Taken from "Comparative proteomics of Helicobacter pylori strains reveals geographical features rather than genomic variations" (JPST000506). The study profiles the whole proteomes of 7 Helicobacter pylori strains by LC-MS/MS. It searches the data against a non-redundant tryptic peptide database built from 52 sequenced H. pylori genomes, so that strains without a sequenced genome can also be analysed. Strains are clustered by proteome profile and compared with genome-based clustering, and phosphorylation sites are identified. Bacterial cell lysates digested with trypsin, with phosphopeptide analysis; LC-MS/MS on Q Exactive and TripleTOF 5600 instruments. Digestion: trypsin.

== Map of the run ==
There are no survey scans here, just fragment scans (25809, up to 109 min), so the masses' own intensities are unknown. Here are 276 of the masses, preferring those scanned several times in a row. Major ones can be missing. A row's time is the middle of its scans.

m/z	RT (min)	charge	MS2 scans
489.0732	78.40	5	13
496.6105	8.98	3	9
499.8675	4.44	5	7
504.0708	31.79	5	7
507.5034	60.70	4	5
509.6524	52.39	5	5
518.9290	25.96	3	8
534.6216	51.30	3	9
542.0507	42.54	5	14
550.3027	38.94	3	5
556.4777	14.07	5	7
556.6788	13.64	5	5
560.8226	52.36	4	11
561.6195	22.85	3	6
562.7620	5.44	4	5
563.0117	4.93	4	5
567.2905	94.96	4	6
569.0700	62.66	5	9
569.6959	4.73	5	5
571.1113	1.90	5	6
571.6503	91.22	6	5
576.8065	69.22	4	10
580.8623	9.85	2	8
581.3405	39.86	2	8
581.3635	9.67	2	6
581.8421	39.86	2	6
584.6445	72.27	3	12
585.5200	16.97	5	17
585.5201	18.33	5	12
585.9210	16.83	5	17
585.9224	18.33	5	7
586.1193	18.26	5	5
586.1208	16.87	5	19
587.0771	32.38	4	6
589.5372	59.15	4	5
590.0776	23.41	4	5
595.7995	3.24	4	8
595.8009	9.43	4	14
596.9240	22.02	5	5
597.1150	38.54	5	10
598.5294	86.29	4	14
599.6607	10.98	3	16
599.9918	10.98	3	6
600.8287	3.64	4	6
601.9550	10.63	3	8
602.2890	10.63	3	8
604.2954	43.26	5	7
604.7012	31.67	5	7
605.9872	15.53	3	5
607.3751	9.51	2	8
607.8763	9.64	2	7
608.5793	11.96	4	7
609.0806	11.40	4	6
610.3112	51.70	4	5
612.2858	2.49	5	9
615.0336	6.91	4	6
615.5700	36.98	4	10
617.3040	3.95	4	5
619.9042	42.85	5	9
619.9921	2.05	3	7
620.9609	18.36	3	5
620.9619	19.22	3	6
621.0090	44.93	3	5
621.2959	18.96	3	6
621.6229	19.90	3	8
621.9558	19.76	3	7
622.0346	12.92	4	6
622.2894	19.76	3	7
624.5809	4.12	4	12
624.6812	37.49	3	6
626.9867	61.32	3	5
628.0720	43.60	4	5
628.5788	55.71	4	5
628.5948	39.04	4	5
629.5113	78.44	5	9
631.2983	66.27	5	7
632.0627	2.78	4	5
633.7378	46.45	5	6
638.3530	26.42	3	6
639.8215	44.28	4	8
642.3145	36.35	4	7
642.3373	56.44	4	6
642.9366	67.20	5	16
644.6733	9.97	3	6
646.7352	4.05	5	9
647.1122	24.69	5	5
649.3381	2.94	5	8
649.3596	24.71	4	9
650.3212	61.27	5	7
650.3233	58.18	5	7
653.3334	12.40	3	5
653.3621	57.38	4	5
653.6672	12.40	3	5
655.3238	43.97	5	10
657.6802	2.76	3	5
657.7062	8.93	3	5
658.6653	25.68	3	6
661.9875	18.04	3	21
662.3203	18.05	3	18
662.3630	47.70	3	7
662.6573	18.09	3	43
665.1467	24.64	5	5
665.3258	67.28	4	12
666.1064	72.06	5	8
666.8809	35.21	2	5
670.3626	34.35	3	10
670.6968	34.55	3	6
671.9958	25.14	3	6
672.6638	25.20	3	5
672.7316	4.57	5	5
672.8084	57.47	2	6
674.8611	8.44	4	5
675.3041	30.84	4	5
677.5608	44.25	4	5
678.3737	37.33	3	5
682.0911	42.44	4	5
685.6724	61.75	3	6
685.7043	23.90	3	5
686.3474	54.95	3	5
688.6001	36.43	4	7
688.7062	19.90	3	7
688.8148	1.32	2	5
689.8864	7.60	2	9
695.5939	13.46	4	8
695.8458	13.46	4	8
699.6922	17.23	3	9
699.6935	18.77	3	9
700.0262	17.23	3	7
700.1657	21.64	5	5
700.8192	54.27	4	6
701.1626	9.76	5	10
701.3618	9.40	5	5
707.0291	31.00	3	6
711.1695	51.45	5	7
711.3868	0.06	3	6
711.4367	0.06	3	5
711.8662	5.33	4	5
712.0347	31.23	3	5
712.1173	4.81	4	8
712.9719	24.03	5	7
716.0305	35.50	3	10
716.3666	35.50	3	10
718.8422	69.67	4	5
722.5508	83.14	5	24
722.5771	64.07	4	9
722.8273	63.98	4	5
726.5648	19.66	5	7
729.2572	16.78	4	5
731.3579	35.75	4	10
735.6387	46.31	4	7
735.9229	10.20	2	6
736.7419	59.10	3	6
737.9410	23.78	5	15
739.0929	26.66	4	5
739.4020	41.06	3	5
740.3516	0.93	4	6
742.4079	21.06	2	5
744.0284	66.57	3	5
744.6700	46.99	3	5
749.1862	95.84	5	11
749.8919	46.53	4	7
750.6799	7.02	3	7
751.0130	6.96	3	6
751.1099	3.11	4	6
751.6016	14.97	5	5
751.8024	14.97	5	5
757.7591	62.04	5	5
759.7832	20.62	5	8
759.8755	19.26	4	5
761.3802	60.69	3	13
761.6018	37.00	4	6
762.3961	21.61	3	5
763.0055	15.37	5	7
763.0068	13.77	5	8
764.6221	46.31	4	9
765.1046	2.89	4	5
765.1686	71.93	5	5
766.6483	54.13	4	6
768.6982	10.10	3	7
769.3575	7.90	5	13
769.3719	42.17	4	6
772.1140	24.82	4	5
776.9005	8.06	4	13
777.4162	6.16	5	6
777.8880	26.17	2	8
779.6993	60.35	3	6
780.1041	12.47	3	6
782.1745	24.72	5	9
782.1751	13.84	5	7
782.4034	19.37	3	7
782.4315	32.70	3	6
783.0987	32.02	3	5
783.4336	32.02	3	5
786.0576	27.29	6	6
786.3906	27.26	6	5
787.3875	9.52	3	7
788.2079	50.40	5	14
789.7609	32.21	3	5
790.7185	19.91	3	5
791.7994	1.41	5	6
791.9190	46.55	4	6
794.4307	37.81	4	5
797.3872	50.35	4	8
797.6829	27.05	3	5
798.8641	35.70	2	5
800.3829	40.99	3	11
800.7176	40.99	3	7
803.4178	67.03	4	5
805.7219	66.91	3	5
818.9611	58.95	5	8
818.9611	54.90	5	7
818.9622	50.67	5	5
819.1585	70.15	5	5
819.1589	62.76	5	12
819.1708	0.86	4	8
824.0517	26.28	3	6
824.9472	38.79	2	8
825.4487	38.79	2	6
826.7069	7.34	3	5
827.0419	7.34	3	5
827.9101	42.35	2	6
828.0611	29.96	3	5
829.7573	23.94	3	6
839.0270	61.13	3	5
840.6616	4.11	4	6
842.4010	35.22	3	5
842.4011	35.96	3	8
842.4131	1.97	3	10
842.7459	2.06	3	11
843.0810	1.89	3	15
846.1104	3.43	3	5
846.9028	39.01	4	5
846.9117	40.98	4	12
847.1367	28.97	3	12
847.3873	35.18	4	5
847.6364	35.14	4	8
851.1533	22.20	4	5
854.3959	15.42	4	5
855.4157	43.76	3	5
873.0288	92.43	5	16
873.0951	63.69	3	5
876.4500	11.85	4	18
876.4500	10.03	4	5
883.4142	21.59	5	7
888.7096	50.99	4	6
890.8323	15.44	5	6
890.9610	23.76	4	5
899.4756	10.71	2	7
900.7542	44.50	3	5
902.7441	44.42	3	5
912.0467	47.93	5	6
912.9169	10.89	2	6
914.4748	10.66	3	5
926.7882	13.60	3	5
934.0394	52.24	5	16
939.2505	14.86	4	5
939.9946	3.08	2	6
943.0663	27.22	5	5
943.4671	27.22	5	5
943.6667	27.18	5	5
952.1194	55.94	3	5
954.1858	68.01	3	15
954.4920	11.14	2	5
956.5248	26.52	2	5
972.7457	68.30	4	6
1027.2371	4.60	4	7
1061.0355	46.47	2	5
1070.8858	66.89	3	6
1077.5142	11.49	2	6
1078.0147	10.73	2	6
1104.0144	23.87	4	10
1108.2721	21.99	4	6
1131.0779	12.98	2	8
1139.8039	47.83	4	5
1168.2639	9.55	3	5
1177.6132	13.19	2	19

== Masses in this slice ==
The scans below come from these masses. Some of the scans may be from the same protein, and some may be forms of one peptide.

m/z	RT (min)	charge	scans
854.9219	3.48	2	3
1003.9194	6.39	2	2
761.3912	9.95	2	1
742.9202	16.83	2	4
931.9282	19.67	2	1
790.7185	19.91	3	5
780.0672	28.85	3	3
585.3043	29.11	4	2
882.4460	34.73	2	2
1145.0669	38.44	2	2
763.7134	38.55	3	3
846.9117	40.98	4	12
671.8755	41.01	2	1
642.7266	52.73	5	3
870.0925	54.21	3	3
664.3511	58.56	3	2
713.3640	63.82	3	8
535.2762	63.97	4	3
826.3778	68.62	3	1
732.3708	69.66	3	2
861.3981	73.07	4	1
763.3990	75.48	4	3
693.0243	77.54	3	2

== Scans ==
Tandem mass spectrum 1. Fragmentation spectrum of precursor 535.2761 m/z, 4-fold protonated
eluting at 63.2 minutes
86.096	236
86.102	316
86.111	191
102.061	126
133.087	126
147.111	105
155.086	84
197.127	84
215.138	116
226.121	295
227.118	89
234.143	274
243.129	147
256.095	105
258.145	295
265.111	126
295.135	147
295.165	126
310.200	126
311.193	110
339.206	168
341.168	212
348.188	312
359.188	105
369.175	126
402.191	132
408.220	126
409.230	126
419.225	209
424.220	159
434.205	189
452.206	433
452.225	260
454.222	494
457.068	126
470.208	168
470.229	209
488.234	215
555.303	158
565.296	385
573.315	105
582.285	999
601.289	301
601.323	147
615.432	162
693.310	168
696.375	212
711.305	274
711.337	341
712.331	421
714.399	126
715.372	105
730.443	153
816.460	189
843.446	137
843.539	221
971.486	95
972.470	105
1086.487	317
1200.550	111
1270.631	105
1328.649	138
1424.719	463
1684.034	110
Sequence: EGSLTLIPGALDFLEYANSK
Chance of being right: 0.99
Alternatives: none
Peak annotations: y1 (147.111); y2 (234.143); y3 (348.188); y4 (419.225); y5 (582.285); y6 (711.337); y8 (971.486); y11 (1270.631); y13 (1424.719); b5 (488.234); b6 (601.323); b7 (714.399); y4-17 (402.191); y6-18 (693.310); b3-18 (256.095); b4-18 (369.175); b5-18 (470.229); internal-GSL (258.145); immonium L/I (86.096)

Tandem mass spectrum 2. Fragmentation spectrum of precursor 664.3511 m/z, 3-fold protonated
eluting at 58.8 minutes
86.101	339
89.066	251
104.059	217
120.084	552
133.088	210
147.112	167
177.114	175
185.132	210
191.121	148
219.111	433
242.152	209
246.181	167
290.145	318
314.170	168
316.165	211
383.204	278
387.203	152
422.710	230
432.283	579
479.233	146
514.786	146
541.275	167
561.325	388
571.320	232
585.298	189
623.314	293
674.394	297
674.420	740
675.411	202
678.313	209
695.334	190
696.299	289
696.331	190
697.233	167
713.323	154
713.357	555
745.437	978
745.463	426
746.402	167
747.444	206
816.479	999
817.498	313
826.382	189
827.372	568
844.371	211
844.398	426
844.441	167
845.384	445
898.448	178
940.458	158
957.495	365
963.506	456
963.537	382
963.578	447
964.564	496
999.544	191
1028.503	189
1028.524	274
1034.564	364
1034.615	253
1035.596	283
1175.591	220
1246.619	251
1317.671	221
Sequence: LQNNATAMLAFAALESVVK
Chance of being right: 0.99
Alternatives: none
Peak annotations: y1 (147.112); y2 (246.181); y4 (432.283); y5 (561.325); y6 (674.420); y7 (745.437); y8 (816.479); y9 (963.537); b2 (242.152); b5 (541.275); b7 (713.357); b8 (844.398); b9 (957.495); b10 (1028.524); b11 (1175.591); b12 (1246.619); b13 (1317.671); b7-18 (695.334); b7-17 (696.331); b8-18 (826.382); b8-17 (827.372); b9-17 (940.458); internal-ALE (314.170)

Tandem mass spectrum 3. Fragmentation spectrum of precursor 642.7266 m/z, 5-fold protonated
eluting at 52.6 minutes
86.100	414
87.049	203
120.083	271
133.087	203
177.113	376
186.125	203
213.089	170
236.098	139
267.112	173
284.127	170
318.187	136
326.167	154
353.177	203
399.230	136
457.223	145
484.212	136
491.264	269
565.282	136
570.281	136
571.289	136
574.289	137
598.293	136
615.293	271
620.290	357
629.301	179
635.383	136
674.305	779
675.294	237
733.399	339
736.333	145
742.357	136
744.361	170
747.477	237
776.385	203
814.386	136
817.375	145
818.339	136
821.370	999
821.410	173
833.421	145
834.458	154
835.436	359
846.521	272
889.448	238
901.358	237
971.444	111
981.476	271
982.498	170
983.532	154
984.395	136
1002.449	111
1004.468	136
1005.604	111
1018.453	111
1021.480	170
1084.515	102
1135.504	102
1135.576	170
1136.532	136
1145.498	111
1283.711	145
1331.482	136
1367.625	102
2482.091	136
Sequence: ERVSSDFISNPSSVIIAPDLTFTLENMVK
Chance of being right: 0.60
Alternatives: none
Peak annotations: y4 (491.264); y5 (620.290); y6 (733.399); b6 (674.305); b7 (821.370); b9 (1021.480); b9-17 (1004.468); b14-18^2 (744.361); internal-PDL (326.167); immonium F (120.083)

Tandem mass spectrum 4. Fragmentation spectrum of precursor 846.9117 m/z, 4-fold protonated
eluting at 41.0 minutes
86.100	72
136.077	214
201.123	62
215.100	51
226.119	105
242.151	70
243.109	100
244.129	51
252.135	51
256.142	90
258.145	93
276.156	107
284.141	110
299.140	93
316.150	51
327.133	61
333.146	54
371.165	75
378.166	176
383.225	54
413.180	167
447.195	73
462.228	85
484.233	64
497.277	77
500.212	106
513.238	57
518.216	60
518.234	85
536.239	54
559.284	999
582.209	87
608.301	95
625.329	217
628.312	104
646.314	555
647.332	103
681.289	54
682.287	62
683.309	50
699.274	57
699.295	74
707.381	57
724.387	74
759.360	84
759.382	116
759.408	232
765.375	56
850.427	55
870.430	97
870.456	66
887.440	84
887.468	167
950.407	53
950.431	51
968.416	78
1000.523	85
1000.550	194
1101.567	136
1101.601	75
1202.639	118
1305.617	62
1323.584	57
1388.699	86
Sequence: VDYYGTPTALNQVGSVMSLDATTLQISPWEK
Chance of being right: 0.45
Alternatives: VDYYGTPTALNQVGSVMSLDATTIQISPWEK, probability 0.45
I/L variants: identical fragment masses.
Peak annotations for the first candidate: y2 (276.156); y3 (462.228); y4 (559.284); y5 (646.314); y6 (759.408); y7 (887.468); y8 (1000.550); y9 (1101.601); y10 (1202.639); y12 (1388.699); b2 (215.100); b3 (378.166); b6 (699.295); y2-18 (258.145); y5-18 (628.312); y7-17 (870.430); b6-18 (681.289); b9-18 (950.431); b12-18 (1305.617); internal-SL (201.123); internal-VGS-18 (226.119); internal-LQ (242.151); internal-NQ (243.109); internal-VGS (244.129); internal-PW-28 (256.142); internal-PW (284.141); internal-YY-28 (299.140); internal-SLD (316.150); internal-YY (327.133); internal-PTAL (383.225); internal-PWE (413.180); internal-SPWE (500.212); internal-PTALNQ (625.329); immonium Y (136.077)

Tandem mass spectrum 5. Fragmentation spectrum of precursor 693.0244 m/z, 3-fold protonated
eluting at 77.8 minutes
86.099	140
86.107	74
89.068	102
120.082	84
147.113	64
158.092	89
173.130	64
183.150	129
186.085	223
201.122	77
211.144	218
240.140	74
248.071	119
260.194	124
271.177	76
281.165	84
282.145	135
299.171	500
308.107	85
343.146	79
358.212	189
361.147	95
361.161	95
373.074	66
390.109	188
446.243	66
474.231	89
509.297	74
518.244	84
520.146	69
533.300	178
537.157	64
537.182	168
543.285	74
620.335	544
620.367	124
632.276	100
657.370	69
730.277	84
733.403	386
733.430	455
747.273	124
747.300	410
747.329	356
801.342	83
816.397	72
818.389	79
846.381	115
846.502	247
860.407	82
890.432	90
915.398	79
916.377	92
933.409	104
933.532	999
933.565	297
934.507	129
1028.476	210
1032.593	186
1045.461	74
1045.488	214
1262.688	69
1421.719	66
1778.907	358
Sequence: NALPLFC(cam)NDVSLLSC(cam)ILK
Chance of being right: 0.50
Alternatives: NALPLFC(cam)NDVSLLSC(cam)LLK, probability 0.50
I/L variants: identical fragment masses.
Peak annotations for the first candidate: y1 (147.113); y2 (260.194); y4 (533.300); y5 (620.335); y6 (733.430); y7 (846.502); y8 (933.532); y9 (1032.593); y12 (1421.719); y15 (1778.907); b2 (186.085); b3 (299.171); b5 (509.297); b7 (816.397); b9 (1045.488); y6-18^2 (358.212); b3-18 (281.165); b3-17 (282.145); a2 (158.092); a3 (271.177); internal-SL (201.122); internal-LP (211.144); internal-LLSC(cam) (474.231); internal-PLFC(cam)N (632.276); immonium L/I (86.099); immonium F (120.082)

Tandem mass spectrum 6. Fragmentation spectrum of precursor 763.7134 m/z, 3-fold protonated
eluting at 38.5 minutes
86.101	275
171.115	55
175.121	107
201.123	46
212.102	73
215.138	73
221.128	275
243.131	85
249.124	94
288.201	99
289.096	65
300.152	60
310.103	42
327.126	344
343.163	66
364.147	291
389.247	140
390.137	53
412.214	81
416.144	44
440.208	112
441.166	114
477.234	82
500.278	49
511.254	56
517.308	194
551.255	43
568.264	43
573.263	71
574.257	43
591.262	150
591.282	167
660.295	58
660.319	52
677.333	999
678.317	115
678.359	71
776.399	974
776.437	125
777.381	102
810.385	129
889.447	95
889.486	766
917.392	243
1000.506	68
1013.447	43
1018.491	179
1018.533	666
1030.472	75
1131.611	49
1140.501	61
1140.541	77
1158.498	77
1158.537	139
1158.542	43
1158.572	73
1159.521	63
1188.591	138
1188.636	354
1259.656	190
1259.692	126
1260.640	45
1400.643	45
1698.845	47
Sequence: TFDLNPNDIAGLELVC(cam)QTLR
Chance of being right: 0.99
Alternatives: none
Peak annotations: y1 (175.121); y2 (288.201); y3 (389.247); y4 (517.308); y5 (677.333); y6 (776.399); y7 (889.486); y8 (1018.533); y9 (1131.611); y10 (1188.636); y11 (1259.692); y15 (1698.845); b2 (249.124); b3 (364.147); b4 (477.234); b5 (591.282); b8 (917.392); b9 (1030.472); b11 (1158.542); b13 (1400.643); y4-17 (500.278); y5-17 (660.319); y8-18 (1000.506); y12-17^2 (678.359); b5-18 (573.263); b5-17 (574.257); b9-17 (1013.447); b11-18 (1140.541); a2 (221.128); internal-NP (212.102); internal-TL (215.138); internal-LE (243.131); internal-C(cam)Q (289.096); internal-DIA (300.152); internal-PND (327.126); internal-DLNP (440.208); internal-NPND (441.166)

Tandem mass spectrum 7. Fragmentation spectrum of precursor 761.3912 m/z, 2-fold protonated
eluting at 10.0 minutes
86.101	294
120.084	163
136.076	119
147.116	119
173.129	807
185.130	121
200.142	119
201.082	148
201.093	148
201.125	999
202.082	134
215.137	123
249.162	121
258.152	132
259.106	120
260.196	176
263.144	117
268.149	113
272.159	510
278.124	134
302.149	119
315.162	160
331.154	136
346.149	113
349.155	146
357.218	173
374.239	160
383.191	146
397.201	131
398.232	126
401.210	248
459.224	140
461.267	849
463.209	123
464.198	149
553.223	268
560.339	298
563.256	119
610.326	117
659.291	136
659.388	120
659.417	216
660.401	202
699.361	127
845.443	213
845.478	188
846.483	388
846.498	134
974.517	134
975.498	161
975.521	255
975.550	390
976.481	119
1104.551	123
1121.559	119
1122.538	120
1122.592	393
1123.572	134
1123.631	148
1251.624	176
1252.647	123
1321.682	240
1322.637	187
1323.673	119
Sequence: SLAEFEWVVSNLK
Chance of being right: 0.99
Alternatives: none
Peak annotations: y2 (260.196); y3 (374.239); y4 (461.267); y5 (560.339); y6 (659.417); y7 (845.478); y8 (974.517); y11 (1321.682); b2 (201.125); b3 (272.159); b4 (401.210); y3-17 (357.218); y9-17 (1104.551); b4-18 (383.191); b6-18 (659.291); a2 (173.129); internal-LA (185.130); internal-SN (202.082)

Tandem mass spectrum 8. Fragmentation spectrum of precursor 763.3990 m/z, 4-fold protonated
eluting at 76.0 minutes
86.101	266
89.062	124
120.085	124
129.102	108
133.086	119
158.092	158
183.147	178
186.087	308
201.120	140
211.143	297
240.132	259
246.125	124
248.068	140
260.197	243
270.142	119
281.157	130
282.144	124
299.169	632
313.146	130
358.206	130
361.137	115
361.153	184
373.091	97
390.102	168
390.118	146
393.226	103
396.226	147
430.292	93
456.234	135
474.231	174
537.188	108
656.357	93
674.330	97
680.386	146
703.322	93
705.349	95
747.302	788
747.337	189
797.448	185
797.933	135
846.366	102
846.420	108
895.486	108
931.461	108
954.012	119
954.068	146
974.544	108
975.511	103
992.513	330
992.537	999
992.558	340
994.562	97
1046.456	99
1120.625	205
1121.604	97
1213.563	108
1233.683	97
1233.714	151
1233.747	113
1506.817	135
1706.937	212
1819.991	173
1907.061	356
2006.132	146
Sequence: NALPLFC(cam)NDVSLLSC(cam)ILKPSQSYGILK
Chance of being right: 0.99
Alternatives: none
Peak annotations: y2 (260.197); y6 (680.386); y8 (895.486); y9 (992.537); y10 (1120.625); y11 (1233.714); y13 (1506.817); y14^2 (797.448); y15 (1706.937); y17 (1907.061); y18 (2006.132); b2 (186.087); b3 (299.169); b4 (396.226); y1-18 (129.102); y9-18 (974.544); y9-17 (975.511); y18-18^2 (994.562); b3-18 (281.157); b3-17 (282.144); b11-18 (1213.563); a2 (158.092); internal-LP-28 (183.147); internal-LP (211.143); internal-SC(cam) (248.068); internal-LSC(cam) (361.153)

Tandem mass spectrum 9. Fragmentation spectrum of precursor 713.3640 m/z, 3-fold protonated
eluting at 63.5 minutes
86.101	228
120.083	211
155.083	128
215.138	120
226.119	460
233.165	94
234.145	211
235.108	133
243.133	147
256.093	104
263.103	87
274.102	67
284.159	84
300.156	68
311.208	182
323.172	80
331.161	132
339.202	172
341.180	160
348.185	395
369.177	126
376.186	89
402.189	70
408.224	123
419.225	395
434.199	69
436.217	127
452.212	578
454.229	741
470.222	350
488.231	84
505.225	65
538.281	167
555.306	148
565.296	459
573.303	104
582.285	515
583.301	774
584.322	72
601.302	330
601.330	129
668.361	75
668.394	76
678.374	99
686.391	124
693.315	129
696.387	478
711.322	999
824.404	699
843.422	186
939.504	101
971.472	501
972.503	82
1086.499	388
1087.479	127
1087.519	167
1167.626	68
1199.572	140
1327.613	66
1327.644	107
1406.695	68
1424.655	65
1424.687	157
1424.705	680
The same neutral mass as scan 1, in a different charge state and at about the same time. The peaks in common include that scan's b6, y2, y3, y4, y5, y6, y8 and y13.
Sequence: EGSLTLIPGALDFLEYANSK
Chance of being right: 0.99
Alternatives: none
Peak annotations: y2 (234.145); y3 (348.185); y4 (419.225); y5 (582.285); y6 (711.322); y7 (824.404); y8 (971.472); y9 (1086.499); y10 (1199.572); y12 (1327.644); y13 (1424.705); b3 (274.102); b5 (488.231); b6 (601.330); b10 (939.504); b12 (1167.626); y3-17 (331.161); y4-17 (402.189); y6-18 (693.315); y13-18 (1406.695); b3-18 (256.093); b4-18 (369.177); b5-18 (470.222); b6-18 (583.301); b7-18 (696.387); internal-LT (215.138); internal-PGA (226.119); internal-YA (235.108); internal-LE (243.133); internal-DF (263.103); internal-ALD (300.156); internal-IPGA (339.202); internal-LDF (376.186); internal-PGALD (454.229); internal-DFLE (505.225); immonium F (120.083)

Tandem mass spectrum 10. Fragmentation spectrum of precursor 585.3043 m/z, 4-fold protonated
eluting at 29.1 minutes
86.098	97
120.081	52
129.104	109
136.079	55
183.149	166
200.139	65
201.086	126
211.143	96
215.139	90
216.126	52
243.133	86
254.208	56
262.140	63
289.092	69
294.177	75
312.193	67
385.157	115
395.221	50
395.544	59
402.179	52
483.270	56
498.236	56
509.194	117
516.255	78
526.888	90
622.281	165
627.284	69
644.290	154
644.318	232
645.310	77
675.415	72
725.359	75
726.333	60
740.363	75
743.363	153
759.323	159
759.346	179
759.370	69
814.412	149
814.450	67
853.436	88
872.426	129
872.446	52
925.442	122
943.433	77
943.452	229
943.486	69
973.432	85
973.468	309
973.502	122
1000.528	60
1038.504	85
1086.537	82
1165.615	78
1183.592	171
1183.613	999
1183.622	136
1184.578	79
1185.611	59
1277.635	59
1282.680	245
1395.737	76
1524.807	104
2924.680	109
Sequence: QC(cam)LLEVAELVPITLHLSC(cam)DK
Chance of being right: 0.99
Alternatives: none
Peak annotations: y2 (262.140); y4 (509.194); y5 (622.281); y6 (759.346); y7 (872.426); y8 (973.468); y10 (1183.613); y11 (1282.680); y13 (1524.807); b2 (289.092); b3 (402.179); b5 (644.318); b6 (743.363); b7 (814.412); b8 (943.452); y10-18 (1165.615); b3-17 (385.157); b4-17 (498.236); b5-17 (627.284); b6-18 (725.359); b8-18 (925.442); internal-PI-28 (183.149); internal-AE (201.086); internal-PI (211.143); internal-IT (215.139); internal-LE (243.133); internal-PIT (312.193); internal-PITLHL (675.415); immonium L/I (86.098)

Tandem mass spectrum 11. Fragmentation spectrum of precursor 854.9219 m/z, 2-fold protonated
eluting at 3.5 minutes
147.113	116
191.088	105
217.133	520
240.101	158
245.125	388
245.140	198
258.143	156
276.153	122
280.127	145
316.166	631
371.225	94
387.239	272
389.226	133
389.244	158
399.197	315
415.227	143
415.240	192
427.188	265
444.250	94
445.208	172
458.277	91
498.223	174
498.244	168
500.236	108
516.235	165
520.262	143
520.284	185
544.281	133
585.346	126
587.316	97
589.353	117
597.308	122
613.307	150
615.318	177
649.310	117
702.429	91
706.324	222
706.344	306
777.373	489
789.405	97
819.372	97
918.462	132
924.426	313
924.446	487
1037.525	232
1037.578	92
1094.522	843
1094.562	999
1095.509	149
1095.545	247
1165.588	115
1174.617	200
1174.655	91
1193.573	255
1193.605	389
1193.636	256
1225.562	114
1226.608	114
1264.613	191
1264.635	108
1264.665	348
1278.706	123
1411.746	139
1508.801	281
Sequence: EAPFAVGLFAGEMLEK
Chance of being right: 0.99
Alternatives: none
Peak annotations: y1 (147.113); y2 (276.153); y3 (389.244); y4 (520.284); y5 (649.310); y6 (706.344); y7 (777.373); y8 (924.446); y9 (1037.525); y10 (1094.562); y11 (1193.636); y11^2 (597.308); y12 (1264.665); y13 (1411.746); y14 (1508.801); b4 (445.208); b6 (615.318); y2-18 (258.143); y3-18 (371.225); b3-18 (280.127); b5-18 (498.244); a6 (587.316); internal-APF (316.166)

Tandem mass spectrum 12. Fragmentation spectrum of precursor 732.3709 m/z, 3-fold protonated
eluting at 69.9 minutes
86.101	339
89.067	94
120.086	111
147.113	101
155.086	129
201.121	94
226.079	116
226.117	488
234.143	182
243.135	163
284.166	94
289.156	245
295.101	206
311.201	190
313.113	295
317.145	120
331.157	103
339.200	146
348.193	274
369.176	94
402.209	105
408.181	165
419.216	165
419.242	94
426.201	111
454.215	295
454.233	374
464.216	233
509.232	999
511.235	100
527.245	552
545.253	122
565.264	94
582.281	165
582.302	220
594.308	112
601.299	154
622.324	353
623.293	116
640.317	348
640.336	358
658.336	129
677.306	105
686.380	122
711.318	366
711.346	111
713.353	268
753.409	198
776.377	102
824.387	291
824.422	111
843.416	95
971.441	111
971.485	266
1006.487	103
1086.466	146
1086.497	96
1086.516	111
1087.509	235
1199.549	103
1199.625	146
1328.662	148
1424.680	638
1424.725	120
Against scan 1, this peptide measures about 57.02 Da heavier. Shared peaks include that scan's y1, y2, y3, y5, y8 and y13. Moved by the same mass: scan 1's b5 to 545.253, b6 to 658.336.
Sequence: (cam)-EGSLTLIPGALDFLEYANSK
Chance of being right: 0.70
Alternatives: none
Peak annotations: y1 (147.113); y2 (234.143); y3 (348.193); y5 (582.281); y6 (711.318); y7 (824.422); y8 (971.485); y9 (1086.516); y13 (1424.725); b5 (545.253); b6 (658.336); y3-17 (331.157); y5-17 (565.264); b2-18 (226.079); b3-18 (313.113); b4-18 (426.201); b5-18 (527.245); b6-18 (640.336); b7-18 (753.409); internal-PGA (226.117); internal-IPGA (339.200); internal-PGALDF (601.299)

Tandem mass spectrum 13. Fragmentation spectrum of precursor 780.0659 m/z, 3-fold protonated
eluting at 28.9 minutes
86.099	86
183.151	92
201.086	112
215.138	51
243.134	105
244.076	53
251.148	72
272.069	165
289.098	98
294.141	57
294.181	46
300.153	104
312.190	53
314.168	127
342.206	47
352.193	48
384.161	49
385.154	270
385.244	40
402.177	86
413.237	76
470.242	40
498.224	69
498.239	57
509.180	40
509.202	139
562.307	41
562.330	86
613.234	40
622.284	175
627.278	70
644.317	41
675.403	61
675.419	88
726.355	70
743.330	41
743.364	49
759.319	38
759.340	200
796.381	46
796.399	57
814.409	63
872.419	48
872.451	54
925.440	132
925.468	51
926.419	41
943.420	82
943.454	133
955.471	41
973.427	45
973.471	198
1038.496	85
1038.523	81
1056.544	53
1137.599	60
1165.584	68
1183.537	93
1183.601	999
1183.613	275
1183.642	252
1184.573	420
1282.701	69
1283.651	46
The same neutral mass as scan 10, in a different charge state and at about the same time. Recurring here: scan 10's b8, y4, y5, y6, y7, y8, y10 and y11.
Sequence: QC(cam)LLEVAELVPITLHLSC(cam)DK
Chance of being right: 0.99
Alternatives: none
Peak annotations: y4 (509.202); y5 (622.284); y6 (759.340); y7 (872.419); y8 (973.471); y10 (1183.613); y11 (1282.701); b2 (289.098); b3 (402.177); b5 (644.317); b6 (743.364); b7 (814.409); b8 (943.454); b9 (1056.544); y8-18 (955.471); y10-18 (1165.584); b2-17 (272.069); b3-17 (385.154); b4-17 (498.239); b5-17 (627.278); b6-17 (726.355); b7-18 (796.399); b8-18 (925.440); b8-17 (926.419); b9-18 (1038.523); b10-18 (1137.599); internal-AE (201.086); internal-IT (215.138); internal-LE (243.134); internal-LH (251.148); internal-PIT-18 (294.181); internal-EVA (300.153); internal-PIT (312.190); internal-AEL (314.168); internal-LEVA (413.237); internal-PITLH (562.330); internal-PITLHL (675.419); immonium L/I (86.099)

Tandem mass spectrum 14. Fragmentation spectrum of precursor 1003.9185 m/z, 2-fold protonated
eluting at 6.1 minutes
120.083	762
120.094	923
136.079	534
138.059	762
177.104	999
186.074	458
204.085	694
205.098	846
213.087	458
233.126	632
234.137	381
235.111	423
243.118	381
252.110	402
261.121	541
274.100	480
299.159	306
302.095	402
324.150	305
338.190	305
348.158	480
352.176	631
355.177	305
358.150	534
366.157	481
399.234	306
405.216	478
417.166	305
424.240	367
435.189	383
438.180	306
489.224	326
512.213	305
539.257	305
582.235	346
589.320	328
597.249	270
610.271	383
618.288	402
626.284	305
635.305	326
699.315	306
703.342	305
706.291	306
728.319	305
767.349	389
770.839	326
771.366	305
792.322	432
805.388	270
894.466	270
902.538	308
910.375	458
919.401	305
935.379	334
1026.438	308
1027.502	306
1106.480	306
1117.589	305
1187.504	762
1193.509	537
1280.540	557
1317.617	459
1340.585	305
Sequence: GFFDPYSSSLNHWDSTF
Chance of being right: 0.90
Alternatives: none
Peak annotations: y6 (792.322); y9 (1106.480); y10 (1193.509); y11 (1280.540)

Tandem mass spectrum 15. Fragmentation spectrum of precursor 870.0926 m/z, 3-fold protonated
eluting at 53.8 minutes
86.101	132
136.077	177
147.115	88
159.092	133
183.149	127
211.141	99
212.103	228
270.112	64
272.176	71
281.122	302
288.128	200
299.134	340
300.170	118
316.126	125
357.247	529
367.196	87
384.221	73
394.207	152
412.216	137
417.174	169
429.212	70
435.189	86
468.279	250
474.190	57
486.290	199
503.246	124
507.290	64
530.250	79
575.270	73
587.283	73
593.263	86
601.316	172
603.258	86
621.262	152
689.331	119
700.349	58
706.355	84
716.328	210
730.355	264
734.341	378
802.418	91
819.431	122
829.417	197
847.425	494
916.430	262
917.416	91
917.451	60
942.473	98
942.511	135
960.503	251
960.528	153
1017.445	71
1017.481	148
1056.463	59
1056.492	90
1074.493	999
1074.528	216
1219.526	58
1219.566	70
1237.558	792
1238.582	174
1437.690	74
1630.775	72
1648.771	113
Sequence: FGTEWIILPNSLYGTWEDEPIK
Chance of being right: 0.60
Alternatives: FGTEWIILPNSLYGTWEDEPLK, probability 0.40
I/L variants: identical fragment masses.
Peak annotations for the first candidate: y1 (147.115); y3 (357.247); y4 (486.290); y5 (601.316); y6 (730.355); y7 (916.430); y8 (1017.481); y9 (1074.493); y10 (1237.558); y12 (1437.690); y14 (1648.771); b4 (435.189); b5 (621.262); b6 (734.341); b7 (847.425); b8 (960.528); y4-18 (468.279); y9-18 (1056.492); y10-18 (1219.566); y14-18 (1630.775); b3-18 (288.128); b4-18 (417.174); b5-18 (603.258); b6-18 (716.328); b7-18 (829.417); b8-18 (942.511); a5 (593.263); a6 (706.355); a7 (819.431); internal-LP-28 (183.149); internal-LP (211.141); internal-PN (212.103); internal-WI-28 (272.176); internal-PNS-18 (281.122); internal-PNS (299.134); internal-WI (300.170); internal-EW (316.126); internal-LPNS (412.216); internal-EWI (429.212); immonium Y (136.077); immonium W (159.092)

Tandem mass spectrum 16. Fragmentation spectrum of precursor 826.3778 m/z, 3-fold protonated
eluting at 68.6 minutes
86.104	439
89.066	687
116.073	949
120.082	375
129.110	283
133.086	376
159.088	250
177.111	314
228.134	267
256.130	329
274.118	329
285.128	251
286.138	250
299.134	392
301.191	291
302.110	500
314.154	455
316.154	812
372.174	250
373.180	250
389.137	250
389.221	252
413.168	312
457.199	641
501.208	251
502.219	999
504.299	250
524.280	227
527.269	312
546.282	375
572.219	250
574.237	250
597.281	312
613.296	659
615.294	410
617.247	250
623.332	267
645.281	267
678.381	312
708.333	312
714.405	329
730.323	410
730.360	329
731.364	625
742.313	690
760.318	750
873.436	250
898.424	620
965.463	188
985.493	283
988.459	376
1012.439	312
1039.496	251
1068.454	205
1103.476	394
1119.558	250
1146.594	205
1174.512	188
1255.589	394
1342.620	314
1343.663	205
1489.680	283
Sequence: no peptide assigned

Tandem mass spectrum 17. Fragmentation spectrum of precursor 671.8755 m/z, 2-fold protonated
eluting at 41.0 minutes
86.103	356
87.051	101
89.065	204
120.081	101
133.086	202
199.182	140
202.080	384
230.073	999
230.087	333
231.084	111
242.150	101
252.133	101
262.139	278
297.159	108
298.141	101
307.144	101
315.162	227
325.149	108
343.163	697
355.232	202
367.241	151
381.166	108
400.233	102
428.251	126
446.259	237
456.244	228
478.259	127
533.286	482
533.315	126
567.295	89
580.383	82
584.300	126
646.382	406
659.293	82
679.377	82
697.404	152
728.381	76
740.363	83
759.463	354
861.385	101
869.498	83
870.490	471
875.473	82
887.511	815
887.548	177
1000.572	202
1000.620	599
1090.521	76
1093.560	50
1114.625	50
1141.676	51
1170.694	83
Sequence: (cam)-DGLIQLISAIDK
Chance of being right: 0.80
Alternatives: D(cam)GLIQLISAIDK, probability 0.10
Positional isomers that this scan does not fully resolve.
Peak annotations for the first candidate: y2 (262.139); y4 (446.259); y5 (533.286); y6 (646.382); y7 (759.463); y8 (887.511); y9 (1000.620); y11 (1170.694); b2 (230.073); b3 (343.163); b4 (456.244); b5 (584.300); y4-18 (428.251); y8-18 (869.498); y8-17 (870.490); b3-18 (325.149); b6-18 (679.377); a2 (202.080); a3 (315.162); internal-IQ (242.150); internal-LIQ (355.232)

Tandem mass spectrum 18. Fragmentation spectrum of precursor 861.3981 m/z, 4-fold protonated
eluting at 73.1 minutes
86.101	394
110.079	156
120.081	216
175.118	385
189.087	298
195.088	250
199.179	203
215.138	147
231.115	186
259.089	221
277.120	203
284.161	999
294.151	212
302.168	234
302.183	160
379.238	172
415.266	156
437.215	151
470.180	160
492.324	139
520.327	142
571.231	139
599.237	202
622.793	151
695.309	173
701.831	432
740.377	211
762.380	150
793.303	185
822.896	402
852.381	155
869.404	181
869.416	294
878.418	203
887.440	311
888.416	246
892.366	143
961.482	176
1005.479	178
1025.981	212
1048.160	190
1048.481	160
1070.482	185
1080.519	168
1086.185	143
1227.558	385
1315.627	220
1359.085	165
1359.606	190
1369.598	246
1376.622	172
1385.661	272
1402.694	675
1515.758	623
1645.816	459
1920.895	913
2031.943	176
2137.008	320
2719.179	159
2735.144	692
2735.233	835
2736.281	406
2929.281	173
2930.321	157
Sequence: STIIVGHPEENESEFEELSAFLDEFRFDR
Chance of being right: 0.99
Alternatives: none
Peak annotations: y1 (175.118); y3 (437.215); y5 (740.377); y6 (869.416); y10 (1315.627); y11 (1402.694); y11^2 (701.831); y12 (1515.758); y13^2 (822.896); y14^2 (887.440); y15 (1920.895); y17 (2137.008); y22 (2735.233); y24 (2929.281); b2 (189.087); b3 (302.168); y8-17 (1080.519); y9-17 (1227.558); y11-17 (1385.661); y14-18^2 (878.418); y16-18 (2031.943); y22-18^2 (1359.085); y22-17^2 (1359.606); b3-18 (284.161); b13-17 (1376.622); internal-GH (195.088); internal-TI (215.138); immonium F (120.081)

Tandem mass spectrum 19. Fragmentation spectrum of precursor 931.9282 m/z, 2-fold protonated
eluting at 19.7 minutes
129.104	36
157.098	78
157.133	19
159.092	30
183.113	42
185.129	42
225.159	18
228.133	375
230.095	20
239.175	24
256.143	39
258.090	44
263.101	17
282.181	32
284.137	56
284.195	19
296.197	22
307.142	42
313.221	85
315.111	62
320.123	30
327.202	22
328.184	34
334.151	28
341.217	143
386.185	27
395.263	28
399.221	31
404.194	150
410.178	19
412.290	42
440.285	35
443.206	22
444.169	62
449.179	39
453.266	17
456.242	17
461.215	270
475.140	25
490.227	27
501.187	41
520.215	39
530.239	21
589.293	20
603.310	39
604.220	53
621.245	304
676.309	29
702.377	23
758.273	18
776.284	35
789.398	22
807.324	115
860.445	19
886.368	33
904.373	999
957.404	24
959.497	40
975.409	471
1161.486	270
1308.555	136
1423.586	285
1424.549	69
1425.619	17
Sequence: GVALVDFWAPWC(cam)GPC(cam)K
Chance of being right: 0.99
Alternatives: none
Peak annotations: y2 (307.142); y3 (404.194); y4 (461.215); y5 (621.245); y6 (807.324); y7 (904.373); y8 (975.409); y9 (1161.486); y10 (1308.555); y11 (1423.586); b2 (157.098); b3 (228.133); b4 (341.217); b5 (440.285); b7 (702.377); b9 (959.497); y3-18 (386.185); y4-18 (443.206); y5-17 (604.220); a2 (129.104); a4 (313.221); a5 (412.290); internal-AL-28 (157.133); internal-AL (185.129); internal-PC(cam)-28 (230.095); internal-PW-28 (256.143); internal-PC(cam) (258.090); internal-DF (263.101); internal-PW (284.137); internal-VAL (284.195); internal-C(cam)GP (315.111); internal-LVD (328.184); internal-FW (334.151); internal-ALVD (399.221); internal-PWC(cam) (444.169); internal-DFW (449.179); internal-C(cam)GPC(cam) (475.140); internal-PWC(cam)G (501.187); internal-DFWA (520.215); internal-PWC(cam)GPC(cam) (758.273); immonium W (159.092)

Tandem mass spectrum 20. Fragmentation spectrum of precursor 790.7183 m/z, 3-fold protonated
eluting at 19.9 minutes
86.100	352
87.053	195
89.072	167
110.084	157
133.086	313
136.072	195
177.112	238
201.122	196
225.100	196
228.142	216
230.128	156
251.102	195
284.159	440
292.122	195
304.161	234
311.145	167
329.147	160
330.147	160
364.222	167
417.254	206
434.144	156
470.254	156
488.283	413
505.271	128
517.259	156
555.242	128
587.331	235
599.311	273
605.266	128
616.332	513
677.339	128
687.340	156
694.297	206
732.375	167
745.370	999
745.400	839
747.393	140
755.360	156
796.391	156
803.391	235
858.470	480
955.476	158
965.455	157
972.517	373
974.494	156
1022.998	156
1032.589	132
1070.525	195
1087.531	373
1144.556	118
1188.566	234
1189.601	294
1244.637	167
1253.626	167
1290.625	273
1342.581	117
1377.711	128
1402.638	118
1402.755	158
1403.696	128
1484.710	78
Sequence: YSMPVSFGVLTTDNIEQAIER
Chance of being right: 0.90
Alternatives: none
Peak annotations: y2 (304.161); y4 (488.283); y5 (616.332); y6 (745.370); y7 (858.470); y8 (972.517); y9 (1087.531); y10 (1188.566); b2 (251.102); y5-17 (599.311); y8-17 (955.476); y9-17 (1070.525); internal-PVS (284.159); internal-EQA (329.147)

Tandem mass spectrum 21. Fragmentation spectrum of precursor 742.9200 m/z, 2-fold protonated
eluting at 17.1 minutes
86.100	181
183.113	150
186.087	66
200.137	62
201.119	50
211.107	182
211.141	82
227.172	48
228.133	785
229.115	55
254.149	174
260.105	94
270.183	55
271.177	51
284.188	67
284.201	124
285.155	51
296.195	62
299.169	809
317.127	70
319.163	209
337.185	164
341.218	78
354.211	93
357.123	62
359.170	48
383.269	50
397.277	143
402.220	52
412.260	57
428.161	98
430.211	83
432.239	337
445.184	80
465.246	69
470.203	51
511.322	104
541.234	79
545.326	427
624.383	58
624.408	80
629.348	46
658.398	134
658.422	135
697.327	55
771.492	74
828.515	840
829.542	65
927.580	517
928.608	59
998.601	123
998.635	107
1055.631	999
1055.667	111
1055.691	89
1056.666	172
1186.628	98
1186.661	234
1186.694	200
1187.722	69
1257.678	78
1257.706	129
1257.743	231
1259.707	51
Sequence: LNAMGAVGLILLGDK
Chance of being right: 0.99
Alternatives: none
Peak annotations: y3 (319.163); y4 (432.239); y5 (545.326); y6 (658.422); y7 (771.492); y8 (828.515); y9 (927.580); y10 (998.635); y11 (1055.631); y12 (1186.694); y13 (1257.706); b2 (228.133); b3 (299.169); b4 (430.211); b2-17 (211.107); b5-17 (470.203); b6-17 (541.234); b8-17 (697.327); a2 (200.137); a3 (271.177); internal-NA (186.087); internal-LI (227.172); internal-AMG (260.105); internal-GAVG (285.155); internal-NAM (317.127); internal-AVGL (341.218); internal-MGAV (359.170); internal-GLIL (397.277)

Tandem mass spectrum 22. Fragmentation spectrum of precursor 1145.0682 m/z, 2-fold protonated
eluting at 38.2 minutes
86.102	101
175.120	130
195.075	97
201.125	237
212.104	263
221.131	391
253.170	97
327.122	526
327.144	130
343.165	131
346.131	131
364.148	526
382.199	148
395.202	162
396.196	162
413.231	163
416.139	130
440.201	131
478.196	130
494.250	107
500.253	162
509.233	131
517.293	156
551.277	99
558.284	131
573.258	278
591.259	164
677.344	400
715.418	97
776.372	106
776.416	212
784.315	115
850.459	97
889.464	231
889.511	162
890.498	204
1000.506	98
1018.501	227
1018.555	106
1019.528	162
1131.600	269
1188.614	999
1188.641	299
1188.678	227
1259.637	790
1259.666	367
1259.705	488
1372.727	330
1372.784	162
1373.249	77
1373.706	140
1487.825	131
The same neutral mass as scan 6, at another charge and at about the same time. Shared peaks include that scan's b3, y1, y5, y6, y8, y9, y10 and y11.
Sequence: TFDLNPNDIAGLELVC(cam)QTLR
Chance of being right: 0.90
Alternatives: none
Peak annotations: y1 (175.120); y5 (677.344); y6 (776.416); y7 (889.511); y8 (1018.555); y9 (1131.600); y10 (1188.641); y11 (1259.666); y12 (1372.784); y13 (1487.825); b3 (364.148); y8-18 (1000.506); b5-18 (573.258); a2 (221.131); internal-DLN (343.165)

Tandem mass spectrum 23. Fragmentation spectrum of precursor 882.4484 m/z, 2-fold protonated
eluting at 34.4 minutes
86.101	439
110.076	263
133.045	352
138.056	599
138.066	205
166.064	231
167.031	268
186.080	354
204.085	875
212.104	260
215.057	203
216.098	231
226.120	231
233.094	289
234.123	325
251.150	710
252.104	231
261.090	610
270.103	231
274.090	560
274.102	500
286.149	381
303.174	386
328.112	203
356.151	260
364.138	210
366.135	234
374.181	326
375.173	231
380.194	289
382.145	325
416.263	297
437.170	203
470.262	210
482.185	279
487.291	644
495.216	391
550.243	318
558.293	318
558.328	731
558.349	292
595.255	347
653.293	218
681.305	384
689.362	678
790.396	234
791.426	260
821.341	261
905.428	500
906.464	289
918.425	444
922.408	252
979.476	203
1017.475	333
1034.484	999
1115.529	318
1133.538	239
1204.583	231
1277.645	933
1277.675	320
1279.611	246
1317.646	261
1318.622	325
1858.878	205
Sequence: EMLIPNLEMLELYR
Chance of being right: 0.60
Alternatives: none
Peak annotations: y10 (1277.645); b2 (261.090); b3 (374.181); a2 (233.094)

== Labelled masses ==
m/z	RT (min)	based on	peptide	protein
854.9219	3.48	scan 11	EAPFAVGLFAGEMLEK	pta
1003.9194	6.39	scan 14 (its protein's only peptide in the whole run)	GFFDPYSSSLNHWDSTF	Lipoprotein (A0AAW9KU59) (rests on one peptide)
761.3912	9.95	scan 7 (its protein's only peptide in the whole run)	SLAEFEWVVSNLK	Uncharacterized protein (A0A238GTC6) (rests on one peptide)
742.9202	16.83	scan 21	LNAMGAVGLILLGDK	pta
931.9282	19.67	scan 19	GVALVDFWAPWC(cam)GPC(cam)K	trxA
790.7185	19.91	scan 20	YSMPVSFGVLTTDNIEQAIER	ribH
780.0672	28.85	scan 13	QC(cam)LLEVAELVPITLHLSC(cam)DK	Exonuclease (A0AAX0RIQ8)
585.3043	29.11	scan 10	QC(cam)LLEVAELVPITLHLSC(cam)DK	Exonuclease (A0AAX0RIQ8)
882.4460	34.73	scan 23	EMLIPNLEMLELYR (uncertain)	HAD-IA family hydrolase (A0ABD7CCS7), if the peptide is right
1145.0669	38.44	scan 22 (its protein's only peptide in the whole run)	TFDLNPNDIAGLELVC(cam)QTLR	dxs (rests on one peptide)
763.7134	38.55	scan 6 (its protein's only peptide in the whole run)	TFDLNPNDIAGLELVC(cam)QTLR	dxs (rests on one peptide)
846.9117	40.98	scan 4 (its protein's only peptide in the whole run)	VDYYGTPTALNQVGSVMSLDATTLQISPWEK (I or L uncertain)	frr (rests on one peptide)
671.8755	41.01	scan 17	(cam)-DGLIQLISAIDK (site uncertain)	a variant or close relative of rimO
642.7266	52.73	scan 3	ERVSSDFISNPSSVIIAPDLTFTLENMVK (uncertain)	a variant or close relative of gapA, if the peptide is right
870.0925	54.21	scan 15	FGTEWIILPNSLYGTWEDEPIK (I or L uncertain)	5'-nucleotidase, lipoprotein e(P4) family (A0ABD7CDB6)
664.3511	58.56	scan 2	LQNNATAMLAFAALESVVK	cagW
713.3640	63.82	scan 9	EGSLTLIPGALDFLEYANSK	5'-nucleotidase, lipoprotein e(P4) family (A0ABD7CDB6)
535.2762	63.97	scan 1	EGSLTLIPGALDFLEYANSK	5'-nucleotidase, lipoprotein e(P4) family (A0ABD7CDB6)
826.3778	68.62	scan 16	unknown	-
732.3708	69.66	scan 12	(cam)-EGSLTLIPGALDFLEYANSK (uncertain)	5'-nucleotidase, lipoprotein e(P4) family (A0ABD7CDB6), if the peptide is right
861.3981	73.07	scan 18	STIIVGHPEENESEFEELSAFLDEFRFDR	rimO
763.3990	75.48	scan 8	NALPLFC(cam)NDVSLLSC(cam)ILKPSQSYGILK	HAD-IA family hydrolase (A0ABD7CCS7)
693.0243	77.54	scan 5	NALPLFC(cam)NDVSLLSC(cam)ILK (I or L uncertain)	HAD-IA family hydrolase (A0ABD7CCS7)

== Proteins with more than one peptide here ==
- Scans 1, 9 and 15: 2 peptides of 5'-nucleotidase, lipoprotein e(P4) family (HGK51_06145, A0ABD7CDB6). These scans cover residues 106-125 and 218-239 of its 245 residues. Scan 12 may belong here too.
- Scans 5 and 8: 2 peptides of HAD-IA family hydrolase (HGK51_02910, A0ABD7CCS7). These scans cover residues 537-563 of its 592 residues. Scan 23 may belong here too.
- Scans 11 and 21: 2 peptides of Phosphate acetyltransferase (pta, A0AAE7PEX6). These scans cover residues 146-161 and 227-241 of its 555 residues.
- Scans 17 and 18: 2 peptides of Ribosomal protein uS12 methylthiotransferase RimO (rimO, Q9ZLA9) or of its close relatives.